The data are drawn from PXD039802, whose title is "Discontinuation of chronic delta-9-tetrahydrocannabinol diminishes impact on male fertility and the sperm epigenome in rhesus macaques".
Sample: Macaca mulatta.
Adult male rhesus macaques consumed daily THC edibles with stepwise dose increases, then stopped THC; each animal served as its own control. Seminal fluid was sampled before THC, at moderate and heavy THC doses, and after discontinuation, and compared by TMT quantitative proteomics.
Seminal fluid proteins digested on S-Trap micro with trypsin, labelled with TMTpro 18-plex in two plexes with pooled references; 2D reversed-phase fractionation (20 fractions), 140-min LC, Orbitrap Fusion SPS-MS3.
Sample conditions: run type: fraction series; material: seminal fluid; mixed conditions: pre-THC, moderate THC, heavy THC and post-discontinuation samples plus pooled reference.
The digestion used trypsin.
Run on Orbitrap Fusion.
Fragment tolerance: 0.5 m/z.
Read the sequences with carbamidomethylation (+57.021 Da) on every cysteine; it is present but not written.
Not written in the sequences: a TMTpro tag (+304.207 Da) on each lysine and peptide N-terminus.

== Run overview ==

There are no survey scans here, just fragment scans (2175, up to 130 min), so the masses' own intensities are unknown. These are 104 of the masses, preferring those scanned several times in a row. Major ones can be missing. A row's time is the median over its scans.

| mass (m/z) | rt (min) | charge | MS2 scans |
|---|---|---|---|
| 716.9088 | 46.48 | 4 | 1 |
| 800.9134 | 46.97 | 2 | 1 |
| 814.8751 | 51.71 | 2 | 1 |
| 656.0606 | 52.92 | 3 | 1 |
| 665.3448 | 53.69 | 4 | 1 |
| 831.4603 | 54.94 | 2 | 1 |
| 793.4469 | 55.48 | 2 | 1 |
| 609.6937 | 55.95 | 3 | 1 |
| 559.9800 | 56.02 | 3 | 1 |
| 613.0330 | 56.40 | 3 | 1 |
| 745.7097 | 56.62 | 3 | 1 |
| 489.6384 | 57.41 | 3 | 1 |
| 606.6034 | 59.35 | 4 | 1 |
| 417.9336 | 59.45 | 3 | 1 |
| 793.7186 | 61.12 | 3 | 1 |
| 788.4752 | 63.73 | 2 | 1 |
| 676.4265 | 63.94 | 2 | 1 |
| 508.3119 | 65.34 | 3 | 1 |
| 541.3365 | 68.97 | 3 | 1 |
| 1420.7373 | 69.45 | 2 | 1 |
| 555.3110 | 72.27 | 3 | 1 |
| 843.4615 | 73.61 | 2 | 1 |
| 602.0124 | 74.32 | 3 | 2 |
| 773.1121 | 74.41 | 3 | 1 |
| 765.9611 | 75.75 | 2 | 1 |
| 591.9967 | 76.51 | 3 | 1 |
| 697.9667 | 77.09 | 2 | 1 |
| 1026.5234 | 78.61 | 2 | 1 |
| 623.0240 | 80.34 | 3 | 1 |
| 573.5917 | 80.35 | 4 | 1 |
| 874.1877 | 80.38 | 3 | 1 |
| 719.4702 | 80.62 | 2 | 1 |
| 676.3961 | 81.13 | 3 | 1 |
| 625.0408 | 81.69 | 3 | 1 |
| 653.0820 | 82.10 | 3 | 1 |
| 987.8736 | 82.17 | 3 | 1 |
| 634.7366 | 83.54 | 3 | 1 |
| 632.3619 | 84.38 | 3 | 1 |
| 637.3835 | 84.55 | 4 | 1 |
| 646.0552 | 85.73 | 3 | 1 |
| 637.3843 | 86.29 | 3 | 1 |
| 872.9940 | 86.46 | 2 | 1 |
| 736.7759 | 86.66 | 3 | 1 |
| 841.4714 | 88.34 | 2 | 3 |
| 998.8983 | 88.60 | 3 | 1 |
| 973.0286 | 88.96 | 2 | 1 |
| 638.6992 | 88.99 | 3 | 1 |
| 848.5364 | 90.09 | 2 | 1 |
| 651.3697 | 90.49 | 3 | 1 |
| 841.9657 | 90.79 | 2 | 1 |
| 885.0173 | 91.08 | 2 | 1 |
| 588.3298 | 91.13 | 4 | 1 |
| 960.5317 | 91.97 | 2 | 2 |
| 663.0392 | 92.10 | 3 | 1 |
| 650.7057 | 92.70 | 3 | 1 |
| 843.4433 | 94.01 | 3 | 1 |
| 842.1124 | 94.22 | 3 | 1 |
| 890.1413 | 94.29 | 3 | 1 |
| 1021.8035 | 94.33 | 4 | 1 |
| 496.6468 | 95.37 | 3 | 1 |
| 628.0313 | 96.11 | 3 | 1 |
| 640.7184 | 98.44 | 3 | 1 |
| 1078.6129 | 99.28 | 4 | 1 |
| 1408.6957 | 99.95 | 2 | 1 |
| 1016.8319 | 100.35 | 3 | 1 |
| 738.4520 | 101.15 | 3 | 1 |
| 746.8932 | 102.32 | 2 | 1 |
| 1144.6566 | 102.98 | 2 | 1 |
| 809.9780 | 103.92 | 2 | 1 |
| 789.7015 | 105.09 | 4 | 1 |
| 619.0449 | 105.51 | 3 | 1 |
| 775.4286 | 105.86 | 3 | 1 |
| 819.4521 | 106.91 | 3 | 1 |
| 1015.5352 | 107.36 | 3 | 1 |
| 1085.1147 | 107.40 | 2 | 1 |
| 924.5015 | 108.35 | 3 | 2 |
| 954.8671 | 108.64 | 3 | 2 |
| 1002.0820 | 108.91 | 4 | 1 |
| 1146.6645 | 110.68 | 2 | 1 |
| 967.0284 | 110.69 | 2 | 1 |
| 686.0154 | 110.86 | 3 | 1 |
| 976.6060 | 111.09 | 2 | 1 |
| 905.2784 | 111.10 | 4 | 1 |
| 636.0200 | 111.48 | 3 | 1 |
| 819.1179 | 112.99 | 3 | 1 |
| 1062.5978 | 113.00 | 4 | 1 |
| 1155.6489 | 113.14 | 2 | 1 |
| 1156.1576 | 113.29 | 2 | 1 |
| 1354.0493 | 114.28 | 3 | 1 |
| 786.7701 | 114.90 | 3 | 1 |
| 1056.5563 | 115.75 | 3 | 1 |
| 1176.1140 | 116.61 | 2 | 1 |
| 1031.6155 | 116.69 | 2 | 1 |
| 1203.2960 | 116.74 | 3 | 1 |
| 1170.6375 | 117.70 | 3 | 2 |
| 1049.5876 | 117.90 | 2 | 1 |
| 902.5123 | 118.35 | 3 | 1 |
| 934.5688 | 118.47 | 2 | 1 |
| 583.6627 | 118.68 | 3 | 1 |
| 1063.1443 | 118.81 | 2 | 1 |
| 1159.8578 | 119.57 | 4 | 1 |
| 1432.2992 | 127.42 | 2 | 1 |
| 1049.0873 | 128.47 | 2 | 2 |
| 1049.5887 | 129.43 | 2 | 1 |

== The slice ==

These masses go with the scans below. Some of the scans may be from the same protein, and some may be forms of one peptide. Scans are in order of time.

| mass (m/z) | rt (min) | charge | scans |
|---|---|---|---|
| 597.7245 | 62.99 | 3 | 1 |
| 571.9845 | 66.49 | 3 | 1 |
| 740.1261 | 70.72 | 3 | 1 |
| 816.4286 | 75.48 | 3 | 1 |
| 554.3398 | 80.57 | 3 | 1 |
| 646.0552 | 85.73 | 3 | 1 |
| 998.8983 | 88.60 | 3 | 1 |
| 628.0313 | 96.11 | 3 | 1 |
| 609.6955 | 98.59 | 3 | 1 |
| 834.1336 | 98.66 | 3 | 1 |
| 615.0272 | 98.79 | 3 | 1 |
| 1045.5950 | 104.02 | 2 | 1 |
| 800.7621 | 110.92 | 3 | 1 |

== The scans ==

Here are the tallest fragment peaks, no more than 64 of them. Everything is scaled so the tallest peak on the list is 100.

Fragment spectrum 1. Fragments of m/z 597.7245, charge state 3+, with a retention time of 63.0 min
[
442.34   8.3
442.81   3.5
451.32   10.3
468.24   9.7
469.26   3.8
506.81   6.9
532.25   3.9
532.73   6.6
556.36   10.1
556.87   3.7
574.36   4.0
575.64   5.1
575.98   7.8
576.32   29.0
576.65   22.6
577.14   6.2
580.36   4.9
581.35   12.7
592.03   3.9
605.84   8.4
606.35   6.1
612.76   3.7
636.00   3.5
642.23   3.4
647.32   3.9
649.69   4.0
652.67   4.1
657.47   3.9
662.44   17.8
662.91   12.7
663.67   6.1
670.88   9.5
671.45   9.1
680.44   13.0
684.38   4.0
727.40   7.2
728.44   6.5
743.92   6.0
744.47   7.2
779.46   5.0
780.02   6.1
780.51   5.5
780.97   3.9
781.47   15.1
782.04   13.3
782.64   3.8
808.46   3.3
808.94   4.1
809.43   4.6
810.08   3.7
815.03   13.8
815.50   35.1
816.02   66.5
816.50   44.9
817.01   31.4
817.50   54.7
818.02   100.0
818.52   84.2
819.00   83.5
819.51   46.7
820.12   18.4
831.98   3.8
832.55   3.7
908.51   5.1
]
Assignment: YIVVEKK [strong, 90%]
Peak assignments: [(680.44, "b_3"), (581.35, "b_2"), (451.32, "y_1"), (556.36, "y_4++"), (468.24, "b_1"), (670.88, "b_6++"), (605.84, "y_5++"), (442.34, "y_2++ or y_6+++"), (908.51, "b_5"), (779.46, "b_4"), (469.26, "b_1 isotope")]

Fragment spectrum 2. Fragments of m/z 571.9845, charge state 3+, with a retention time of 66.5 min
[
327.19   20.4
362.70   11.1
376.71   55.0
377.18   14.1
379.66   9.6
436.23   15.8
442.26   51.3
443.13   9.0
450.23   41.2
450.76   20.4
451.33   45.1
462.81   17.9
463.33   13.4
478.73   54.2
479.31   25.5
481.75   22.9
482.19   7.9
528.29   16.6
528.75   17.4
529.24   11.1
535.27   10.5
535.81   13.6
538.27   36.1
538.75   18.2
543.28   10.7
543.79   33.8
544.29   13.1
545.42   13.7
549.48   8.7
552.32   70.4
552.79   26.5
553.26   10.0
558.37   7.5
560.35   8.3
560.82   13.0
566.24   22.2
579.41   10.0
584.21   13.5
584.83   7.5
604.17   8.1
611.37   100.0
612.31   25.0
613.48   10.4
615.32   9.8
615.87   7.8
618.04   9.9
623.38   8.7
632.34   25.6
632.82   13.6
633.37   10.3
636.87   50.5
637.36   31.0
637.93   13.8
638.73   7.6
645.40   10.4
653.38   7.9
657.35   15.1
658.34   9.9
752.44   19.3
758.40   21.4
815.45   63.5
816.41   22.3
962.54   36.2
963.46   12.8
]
Assignment: HPNVFGFCK [very strong, 99%]
Peak assignments: [(611.37, "y_2"), (552.32, "b_7++"), (815.45, "y_4"), (376.71, "b_4++"), (478.73, "b_6++"), (442.26, "b_1"), (636.87, "y_8++"), (451.33, "y_1"), (450.23, "b_5++"), (962.54, "y_5"), (632.34, "b_8++"), (612.31, "y_2 isotope"), (481.75, "y_5++"), (816.41, "y_4 isotope"), (566.24, "prec-H2O+++"), (758.40, "y_3"), (327.19, "b_3++"), (752.44, "b_4"), (963.46, "y_5 isotope"), (443.13, "b_1 isotope"), (653.38, "b_3")]

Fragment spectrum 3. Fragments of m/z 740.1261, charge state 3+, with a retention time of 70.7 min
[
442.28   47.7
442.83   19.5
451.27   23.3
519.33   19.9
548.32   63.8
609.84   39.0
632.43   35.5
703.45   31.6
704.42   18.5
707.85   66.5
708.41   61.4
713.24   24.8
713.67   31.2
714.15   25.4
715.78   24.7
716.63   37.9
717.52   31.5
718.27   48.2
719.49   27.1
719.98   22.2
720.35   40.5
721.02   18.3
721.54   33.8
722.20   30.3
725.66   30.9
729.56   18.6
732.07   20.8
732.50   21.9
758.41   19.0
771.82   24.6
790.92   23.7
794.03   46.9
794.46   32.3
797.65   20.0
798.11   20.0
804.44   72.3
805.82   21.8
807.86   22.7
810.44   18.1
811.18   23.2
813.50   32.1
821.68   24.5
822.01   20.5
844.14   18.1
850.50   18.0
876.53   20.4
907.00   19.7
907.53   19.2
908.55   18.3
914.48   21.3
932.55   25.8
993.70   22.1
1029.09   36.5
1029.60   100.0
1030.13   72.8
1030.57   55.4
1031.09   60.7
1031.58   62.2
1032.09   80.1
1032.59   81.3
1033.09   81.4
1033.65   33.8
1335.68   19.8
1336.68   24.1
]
Assignment: TLIATPVGYDKK [very strong, 99%]
Peak assignments: [(804.44, "b_5"), (707.85, "y_7++"), (442.28, "b_6-H2O++ or y_2++"), (794.03, "y_9++"), (632.43, "b_3"), (703.45, "b_4"), (451.27, "y_1"), (519.33, "b_2"), (1335.68, "b_10"), (907.00, "y_11++"), (758.41, "y_8++"), (704.42, "b_4 isotope"), (850.50, "y_10++")]

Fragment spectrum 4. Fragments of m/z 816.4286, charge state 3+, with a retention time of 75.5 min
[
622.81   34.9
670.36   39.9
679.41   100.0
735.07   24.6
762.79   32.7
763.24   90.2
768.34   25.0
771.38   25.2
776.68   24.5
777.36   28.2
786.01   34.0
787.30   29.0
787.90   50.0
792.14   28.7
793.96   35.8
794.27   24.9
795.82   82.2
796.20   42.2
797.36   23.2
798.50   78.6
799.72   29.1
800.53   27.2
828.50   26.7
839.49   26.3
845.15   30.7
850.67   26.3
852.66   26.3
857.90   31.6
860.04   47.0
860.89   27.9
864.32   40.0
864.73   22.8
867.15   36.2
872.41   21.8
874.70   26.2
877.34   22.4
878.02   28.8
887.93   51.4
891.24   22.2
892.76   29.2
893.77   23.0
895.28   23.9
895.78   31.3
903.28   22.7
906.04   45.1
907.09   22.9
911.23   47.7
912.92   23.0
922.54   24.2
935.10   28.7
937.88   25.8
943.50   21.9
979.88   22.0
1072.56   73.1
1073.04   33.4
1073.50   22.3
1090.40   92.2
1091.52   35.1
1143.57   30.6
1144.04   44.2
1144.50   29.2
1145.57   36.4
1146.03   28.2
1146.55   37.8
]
Assignment: KFWSSLPSNVCNDER [strong, 90%]
Peak assignments: [(679.41, "b_6++"), (1090.40, "y_9"), (1072.56, "b_13++"), (1091.52, "y_9 isotope"), (878.02, "b_10++"), (792.14, "y_6"), (828.50, "b_9++"), (771.38, "b_8++")]

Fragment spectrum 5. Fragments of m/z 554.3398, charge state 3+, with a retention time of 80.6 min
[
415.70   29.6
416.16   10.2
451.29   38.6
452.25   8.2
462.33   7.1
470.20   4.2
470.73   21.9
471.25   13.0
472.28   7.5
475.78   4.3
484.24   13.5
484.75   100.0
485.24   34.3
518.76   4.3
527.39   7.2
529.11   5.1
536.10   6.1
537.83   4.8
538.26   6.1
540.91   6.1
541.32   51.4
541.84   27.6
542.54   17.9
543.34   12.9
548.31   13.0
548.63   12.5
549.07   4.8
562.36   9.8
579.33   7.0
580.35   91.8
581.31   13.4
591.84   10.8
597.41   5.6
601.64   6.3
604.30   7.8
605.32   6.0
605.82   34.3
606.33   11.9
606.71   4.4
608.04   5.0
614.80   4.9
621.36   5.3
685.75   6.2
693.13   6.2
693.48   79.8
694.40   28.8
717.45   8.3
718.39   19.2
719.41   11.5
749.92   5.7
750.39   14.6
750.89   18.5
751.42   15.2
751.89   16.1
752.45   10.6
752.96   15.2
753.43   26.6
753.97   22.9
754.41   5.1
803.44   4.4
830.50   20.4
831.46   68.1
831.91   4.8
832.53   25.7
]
Assignment: WINLHLEK [very strong, 99%]
Peak assignments: [(484.75, "b_5++"), (580.35, "y_2"), (693.48, "y_3"), (831.46, "b_4"), (541.32, "b_6++"), (451.29, "y_1"), (605.82, "b_7++"), (415.70, "y_4++"), (694.40, "y_3 isotope"), (830.50, "y_4"), (718.39, "b_3"), (581.31, "y_2 isotope"), (548.63, "prec-H2O+++"), (719.41, "b_3 isotope"), (562.36, "y_2-H2O"), (452.25, "y_1 isotope"), (604.30, "b_2")]

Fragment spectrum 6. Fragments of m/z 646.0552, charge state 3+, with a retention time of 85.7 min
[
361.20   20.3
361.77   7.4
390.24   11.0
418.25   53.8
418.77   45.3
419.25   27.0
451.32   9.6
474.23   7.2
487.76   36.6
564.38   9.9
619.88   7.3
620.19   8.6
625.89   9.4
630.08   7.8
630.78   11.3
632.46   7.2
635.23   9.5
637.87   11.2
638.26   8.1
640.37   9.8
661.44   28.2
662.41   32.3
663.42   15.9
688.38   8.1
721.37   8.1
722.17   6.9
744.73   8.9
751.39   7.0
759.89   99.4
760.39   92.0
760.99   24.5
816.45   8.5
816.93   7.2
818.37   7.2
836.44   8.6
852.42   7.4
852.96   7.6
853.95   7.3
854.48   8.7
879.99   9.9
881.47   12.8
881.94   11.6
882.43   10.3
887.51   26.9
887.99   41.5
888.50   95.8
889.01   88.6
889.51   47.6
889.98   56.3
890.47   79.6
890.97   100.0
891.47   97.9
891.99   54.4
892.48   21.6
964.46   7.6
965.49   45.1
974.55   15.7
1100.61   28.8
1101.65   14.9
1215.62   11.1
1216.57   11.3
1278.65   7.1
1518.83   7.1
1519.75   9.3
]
Assignment: LPFPIIDDKNR [very strong, 98%]
Peak assignments: [(759.89, "y_10++"), (418.25, "b_1"), (418.77, "y_4++"), (662.41, "b_3"), (1100.61, "b_7"), (361.20, "y_3++"), (663.42, "b_3 isotope"), (1101.65, "b_7 isotope"), (881.47, "b_10++"), (637.87, "y_8++"), (1215.62, "b_8"), (390.24, "a_1"), (640.37, "prec-H2O+++"), (854.48, "b_5-H2O"), (836.44, "y_4"), (721.37, "y_3"), (818.37, "y_4-H2O"), (1518.83, "y_10")]

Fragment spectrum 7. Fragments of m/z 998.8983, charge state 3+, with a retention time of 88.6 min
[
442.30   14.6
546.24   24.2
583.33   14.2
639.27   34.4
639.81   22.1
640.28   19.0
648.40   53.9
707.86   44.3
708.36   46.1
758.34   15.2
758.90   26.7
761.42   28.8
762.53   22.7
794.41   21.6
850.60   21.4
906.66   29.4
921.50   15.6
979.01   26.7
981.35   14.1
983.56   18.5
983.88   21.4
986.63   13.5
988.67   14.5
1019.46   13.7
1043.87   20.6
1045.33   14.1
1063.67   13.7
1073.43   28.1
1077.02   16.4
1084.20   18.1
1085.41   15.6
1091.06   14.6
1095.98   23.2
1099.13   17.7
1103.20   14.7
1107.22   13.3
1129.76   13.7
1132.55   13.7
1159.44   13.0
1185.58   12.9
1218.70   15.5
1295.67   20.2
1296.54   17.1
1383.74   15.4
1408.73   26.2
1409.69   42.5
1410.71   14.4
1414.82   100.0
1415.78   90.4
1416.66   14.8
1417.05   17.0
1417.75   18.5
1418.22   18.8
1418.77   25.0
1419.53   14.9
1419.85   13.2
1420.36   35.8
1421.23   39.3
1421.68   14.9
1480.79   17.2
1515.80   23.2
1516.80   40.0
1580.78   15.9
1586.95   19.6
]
Compared with scan 3, the neutral mass is about 776.32 Da heavier. Shared peaks include scan 3's y_9++ and y_10++. Shifted by that mass: that scan's b_2 to 1295.67 (b_8 here), b_3 to 1408.73 (b_9 here), b_5 to 1580.78 (b_11 here).
Assignment: TEIICCTLIATPVGYDKK [very strong, 99%]
Peak assignments: [(1414.82, "y_7"), (1415.78, "y_7 isotope"), (648.40, "b_3"), (708.36, "y_7++"), (761.42, "b_4"), (1408.73, "b_9"), (1515.80, "y_8"), (794.41, "y_9++"), (850.60, "y_10++"), (1295.67, "b_8"), (1586.95, "y_9"), (1296.54, "b_8 isotope"), (1580.78, "b_11"), (921.50, "b_5"), (1218.70, "y_5"), (442.30, "y_2++")]

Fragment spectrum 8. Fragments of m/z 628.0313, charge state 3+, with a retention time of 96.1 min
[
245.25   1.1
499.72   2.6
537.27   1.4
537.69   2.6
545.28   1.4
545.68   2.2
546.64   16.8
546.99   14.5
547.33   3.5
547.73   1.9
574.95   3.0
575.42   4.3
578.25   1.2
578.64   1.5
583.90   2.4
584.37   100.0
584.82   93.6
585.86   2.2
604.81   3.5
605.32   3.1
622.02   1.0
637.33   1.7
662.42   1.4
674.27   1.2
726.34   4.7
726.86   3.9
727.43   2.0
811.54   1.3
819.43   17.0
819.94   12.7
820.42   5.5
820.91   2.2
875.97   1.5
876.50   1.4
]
Assignment: KTCPIDQWIL [strong, 90%]
Peak assignments: [(819.43, "b_8++"), (726.34, "b_7++"), (604.81, "b_5++"), (499.72, "b_3++")]

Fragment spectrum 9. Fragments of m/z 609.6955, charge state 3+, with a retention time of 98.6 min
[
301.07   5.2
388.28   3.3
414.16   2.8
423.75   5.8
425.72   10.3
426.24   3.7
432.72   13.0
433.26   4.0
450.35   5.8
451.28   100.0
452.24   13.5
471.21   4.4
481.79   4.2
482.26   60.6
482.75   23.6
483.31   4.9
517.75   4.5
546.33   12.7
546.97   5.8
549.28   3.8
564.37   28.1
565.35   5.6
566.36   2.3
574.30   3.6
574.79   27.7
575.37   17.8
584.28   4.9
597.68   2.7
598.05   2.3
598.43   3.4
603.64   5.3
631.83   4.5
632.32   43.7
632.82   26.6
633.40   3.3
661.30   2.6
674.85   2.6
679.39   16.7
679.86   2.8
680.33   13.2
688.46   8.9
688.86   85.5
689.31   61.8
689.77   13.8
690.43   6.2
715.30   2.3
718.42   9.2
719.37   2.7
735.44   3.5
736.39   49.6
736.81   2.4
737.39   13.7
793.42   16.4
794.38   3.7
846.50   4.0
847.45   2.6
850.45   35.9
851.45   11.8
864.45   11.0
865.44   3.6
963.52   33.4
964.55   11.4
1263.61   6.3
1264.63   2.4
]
Assignment: IMMLGIQGDLK [very strong, 99%]
Peak assignments: [(451.28, "y_1"), (688.86, "b_10++"), (482.26, "b_6++"), (736.39, "y_4"), (632.32, "b_9++"), (850.45, "b_5"), (963.52, "b_6"), (564.37, "y_2"), (679.39, "y_3"), (793.42, "b_4"), (452.24, "y_1 isotope"), (432.72, "y_5++"), (546.33, "b_7++ or y_2-H2O"), (851.45, "b_5 isotope"), (964.55, "b_6 isotope"), (864.45, "y_5"), (425.72, "b_5++"), (718.42, "y_4-H2O"), (1263.61, "b_9"), (423.75, "y_5-H2O++"), (517.75, "y_7++"), (846.50, "y_5-H2O"), (549.28, "b_2"), (794.38, "b_4 isotope"), (865.44, "y_5 isotope"), (574.30, "y_8++"), (679.86, "b_10-H2O++"), (661.30, "y_3-H2O"), (1264.63, "b_9 isotope")]

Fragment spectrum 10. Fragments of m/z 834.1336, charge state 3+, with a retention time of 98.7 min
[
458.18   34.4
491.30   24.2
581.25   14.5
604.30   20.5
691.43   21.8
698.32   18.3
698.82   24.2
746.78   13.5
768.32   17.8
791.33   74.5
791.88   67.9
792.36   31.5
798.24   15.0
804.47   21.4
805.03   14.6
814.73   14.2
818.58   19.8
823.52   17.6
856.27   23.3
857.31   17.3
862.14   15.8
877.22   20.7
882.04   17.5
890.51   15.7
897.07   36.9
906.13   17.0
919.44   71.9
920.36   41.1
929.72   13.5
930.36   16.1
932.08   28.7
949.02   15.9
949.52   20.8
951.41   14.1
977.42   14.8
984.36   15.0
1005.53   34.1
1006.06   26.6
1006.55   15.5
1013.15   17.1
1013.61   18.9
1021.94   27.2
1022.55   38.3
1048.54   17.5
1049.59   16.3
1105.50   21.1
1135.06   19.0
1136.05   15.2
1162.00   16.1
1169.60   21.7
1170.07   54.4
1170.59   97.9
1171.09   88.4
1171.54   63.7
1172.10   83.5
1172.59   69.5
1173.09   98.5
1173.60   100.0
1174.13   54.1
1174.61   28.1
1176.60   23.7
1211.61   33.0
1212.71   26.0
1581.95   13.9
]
Assignment: WLSIN(deam)GEAIYASKPWR [very strong, 99%]
Peak assignments: [(791.33, "y_11++"), (919.44, "b_5"), (920.36, "b_5 isotope"), (1022.55, "b_13++"), (458.18, "y_3"), (1005.53, "y_15++"), (1211.61, "y_7"), (1212.71, "y_7 isotope"), (698.82, "y_9++"), (491.30, "b_1"), (1176.60, "b_8"), (691.43, "b_3"), (804.47, "b_4"), (1105.50, "b_7"), (604.30, "b_2"), (1048.54, "y_6"), (1013.15, "b_13-H2O++"), (949.02, "y_14++"), (890.51, "y_4"), (977.42, "y_5"), (1581.95, "y_11")]

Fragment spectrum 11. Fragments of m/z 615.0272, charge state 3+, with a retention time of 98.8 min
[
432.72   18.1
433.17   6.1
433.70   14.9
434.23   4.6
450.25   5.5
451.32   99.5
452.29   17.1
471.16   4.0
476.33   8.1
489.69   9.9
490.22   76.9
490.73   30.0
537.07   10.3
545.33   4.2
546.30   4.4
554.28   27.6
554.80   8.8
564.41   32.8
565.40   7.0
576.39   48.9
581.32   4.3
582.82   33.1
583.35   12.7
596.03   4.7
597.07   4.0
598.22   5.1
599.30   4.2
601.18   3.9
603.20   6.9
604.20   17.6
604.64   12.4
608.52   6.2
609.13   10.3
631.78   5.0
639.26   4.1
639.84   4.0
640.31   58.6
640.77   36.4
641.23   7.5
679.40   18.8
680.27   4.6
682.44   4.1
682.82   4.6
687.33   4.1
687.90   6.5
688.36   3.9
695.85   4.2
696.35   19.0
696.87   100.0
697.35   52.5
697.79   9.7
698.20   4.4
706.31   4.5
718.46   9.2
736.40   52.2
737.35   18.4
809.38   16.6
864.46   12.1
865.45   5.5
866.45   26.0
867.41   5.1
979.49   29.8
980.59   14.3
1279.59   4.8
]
Against scan 9, the neutral mass is about 16.00 Da heavier. The peaks in common include that scan's y_1, y_2, y_3, y_4, y_5 and y_5++. Moved by the same mass, divided by the ion's charge: that scan's b_4 to 809.38, b_5 to 866.45, b_6 to 979.49, b_6++ to 490.22, b_9 to 1279.59.
Assignment: IM(ox)MLGIQGDLK [strong, 85%] / IMM(ox)LGIQGDLK [very weak, 10%]
Too few site-determining ions to place the modification firmly.
Peak assignments under the best match: [(696.87, "b_10++"), (451.32, "y_1"), (490.22, "b_6++"), (736.40, "y_4"), (640.77, "b_9++"), (582.82, "b_8++"), (564.41, "y_2"), (979.49, "b_6"), (554.28, "b_7++"), (866.45, "b_5"), (696.35, "b_3"), (679.40, "y_3"), (737.35, "y_4 isotope"), (432.72, "y_5++"), (452.29, "y_1 isotope"), (809.38, "b_4"), (980.59, "b_6 isotope"), (864.46, "y_5"), (609.13, "prec-H2O+++"), (489.69, "y_6++"), (718.46, "y_4-H2O"), (687.90, "b_10-H2O++"), (865.45, "y_5 isotope"), (867.41, "b_5 isotope"), (1279.59, "b_9"), (680.27, "y_3 isotope"), (545.33, "b_7-H2O++"), (639.84, "y_9++")]

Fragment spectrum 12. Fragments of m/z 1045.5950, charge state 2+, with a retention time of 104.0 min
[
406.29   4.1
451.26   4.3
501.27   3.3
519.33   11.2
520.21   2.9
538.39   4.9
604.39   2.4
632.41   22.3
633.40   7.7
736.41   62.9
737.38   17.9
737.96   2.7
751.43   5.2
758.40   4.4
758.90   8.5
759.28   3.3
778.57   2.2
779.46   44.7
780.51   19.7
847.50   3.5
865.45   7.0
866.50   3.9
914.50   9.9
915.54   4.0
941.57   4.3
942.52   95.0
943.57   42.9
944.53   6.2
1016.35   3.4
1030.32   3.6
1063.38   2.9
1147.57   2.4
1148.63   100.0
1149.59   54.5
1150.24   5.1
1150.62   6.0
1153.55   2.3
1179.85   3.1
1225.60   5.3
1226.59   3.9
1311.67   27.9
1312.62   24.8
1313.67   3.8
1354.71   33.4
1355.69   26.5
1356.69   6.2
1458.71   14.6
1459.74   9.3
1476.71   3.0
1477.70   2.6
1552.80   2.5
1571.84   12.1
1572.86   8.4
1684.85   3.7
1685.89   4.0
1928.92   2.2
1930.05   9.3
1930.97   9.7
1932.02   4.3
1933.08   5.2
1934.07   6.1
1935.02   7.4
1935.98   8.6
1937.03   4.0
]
Assignment: TILFYPWEPTSK [very strong, 99%]
Peak assignments: [(1148.63, "y_7"), (942.52, "b_5"), (736.41, "y_4"), (1149.59, "y_7 isotope"), (779.46, "b_4"), (943.57, "b_5 isotope"), (1354.71, "b_8"), (1311.67, "y_8"), (1355.69, "b_8 isotope"), (1312.62, "y_8 isotope"), (632.41, "b_3"), (780.51, "b_4 isotope"), (737.38, "y_4 isotope"), (1458.71, "y_9"), (1571.84, "y_10"), (519.33, "b_2"), (914.50, "a_5"), (1459.74, "y_9 isotope"), (1572.86, "y_10 isotope"), (633.40, "b_3 isotope"), (865.45, "y_5"), (1225.60, "b_7"), (751.43, "a_4"), (538.39, "y_2"), (451.26, "y_1"), (406.29, "b_1"), (1685.89, "y_11 isotope"), (866.50, "y_5 isotope"), (1226.59, "b_7 isotope"), (1684.85, "y_11"), (847.50, "y_5-H2O"), (501.27, "b_2-H2O"), (520.21, "b_2 isotope"), (1552.80, "b_10"), (604.39, "a_3")]

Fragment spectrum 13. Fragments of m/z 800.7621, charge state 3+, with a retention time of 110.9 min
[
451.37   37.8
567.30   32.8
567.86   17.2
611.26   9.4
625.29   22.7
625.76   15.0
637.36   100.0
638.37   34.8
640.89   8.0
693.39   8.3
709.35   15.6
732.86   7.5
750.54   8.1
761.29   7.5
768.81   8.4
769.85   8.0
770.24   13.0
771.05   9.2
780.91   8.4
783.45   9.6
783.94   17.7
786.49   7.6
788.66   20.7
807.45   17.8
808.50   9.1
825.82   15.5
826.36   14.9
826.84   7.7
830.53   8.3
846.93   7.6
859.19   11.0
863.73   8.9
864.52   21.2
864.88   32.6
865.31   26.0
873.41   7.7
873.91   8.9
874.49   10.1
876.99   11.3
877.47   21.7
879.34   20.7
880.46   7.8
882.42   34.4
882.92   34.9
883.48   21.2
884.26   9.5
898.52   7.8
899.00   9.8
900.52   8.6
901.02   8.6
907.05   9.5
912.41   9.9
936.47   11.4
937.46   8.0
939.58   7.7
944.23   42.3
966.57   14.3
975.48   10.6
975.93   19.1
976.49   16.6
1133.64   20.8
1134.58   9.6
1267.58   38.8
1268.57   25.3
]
Assignment: SWDWGPSFPTQGIWK [very strong, 99%]
Peak assignments: [(637.36, "y_2"), (1267.58, "b_8"), (451.37, "y_1"), (882.92, "b_13++"), (638.37, "y_2 isotope"), (567.30, "y_7++"), (1268.57, "b_8 isotope"), (625.29, "b_8-H2O++"), (1133.64, "y_7"), (879.34, "b_4"), (975.93, "b_14++"), (807.45, "y_4"), (825.82, "b_12++"), (966.57, "b_14-H2O++"), (936.47, "b_5"), (912.41, "y_13++"), (1134.58, "y_7 isotope"), (808.50, "y_4 isotope"), (693.39, "b_3"), (750.54, "y_3"), (640.89, "y_8++"), (937.46, "b_5 isotope"), (880.46, "b_4 isotope"), (873.41, "b_13-H2O++"), (732.86, "y_10++"), (761.29, "y_11++")]

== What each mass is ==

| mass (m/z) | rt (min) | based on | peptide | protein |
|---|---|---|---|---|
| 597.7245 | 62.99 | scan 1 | YIVVEKK | MSMB |
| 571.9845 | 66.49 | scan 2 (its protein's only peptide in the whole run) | HPNVFGFCK | HRG (rests on one peptide) |
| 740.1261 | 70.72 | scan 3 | TLIATPVGYDKK | MSMB |
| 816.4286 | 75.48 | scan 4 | KFWSSLPSNVCNDER | GPC4 |
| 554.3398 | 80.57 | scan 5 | WINLHLEK | CLMN |
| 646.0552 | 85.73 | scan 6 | LPFPIIDDKNR | PRDX6 |
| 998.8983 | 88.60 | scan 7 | TEIICCTLIATPVGYDKK | MSMB |
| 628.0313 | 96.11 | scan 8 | KTCPIDQWIL | MSMB |
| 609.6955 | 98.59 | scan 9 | IMMLGIQGDLK | FUCA1 |
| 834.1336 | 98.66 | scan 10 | WLSIN(deam)GEAIYASKPWR | FUCA1 |
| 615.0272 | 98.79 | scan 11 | IM(ox)MLGIQGDLK (site uncertain) | FUCA1 |
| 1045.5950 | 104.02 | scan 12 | TILFYPWEPTSK | MANBA |
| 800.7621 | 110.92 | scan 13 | SWDWGPSFPTQGIWK | MANBA |

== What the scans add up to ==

- Scans 1, 3, 7 and 8: 4 peptides of Beta-microseminoprotein (MSMB, P25142). These scans cover residues 65-82, 95-101 and 105-114 of its 114 residues.
- Scans 9, 10 and 11: 2 peptides of Tissue alpha-L-fucosidase (FUCA1, F6Z3H3). These scans cover residues 465-480 and 525-535 of its 570 residues.
- Scans 12 and 13: 2 peptides of Beta-mannosidase (MANBA, A0A1D5QDB9). These scans cover residues 189-203 and 852-863 of its 919 residues.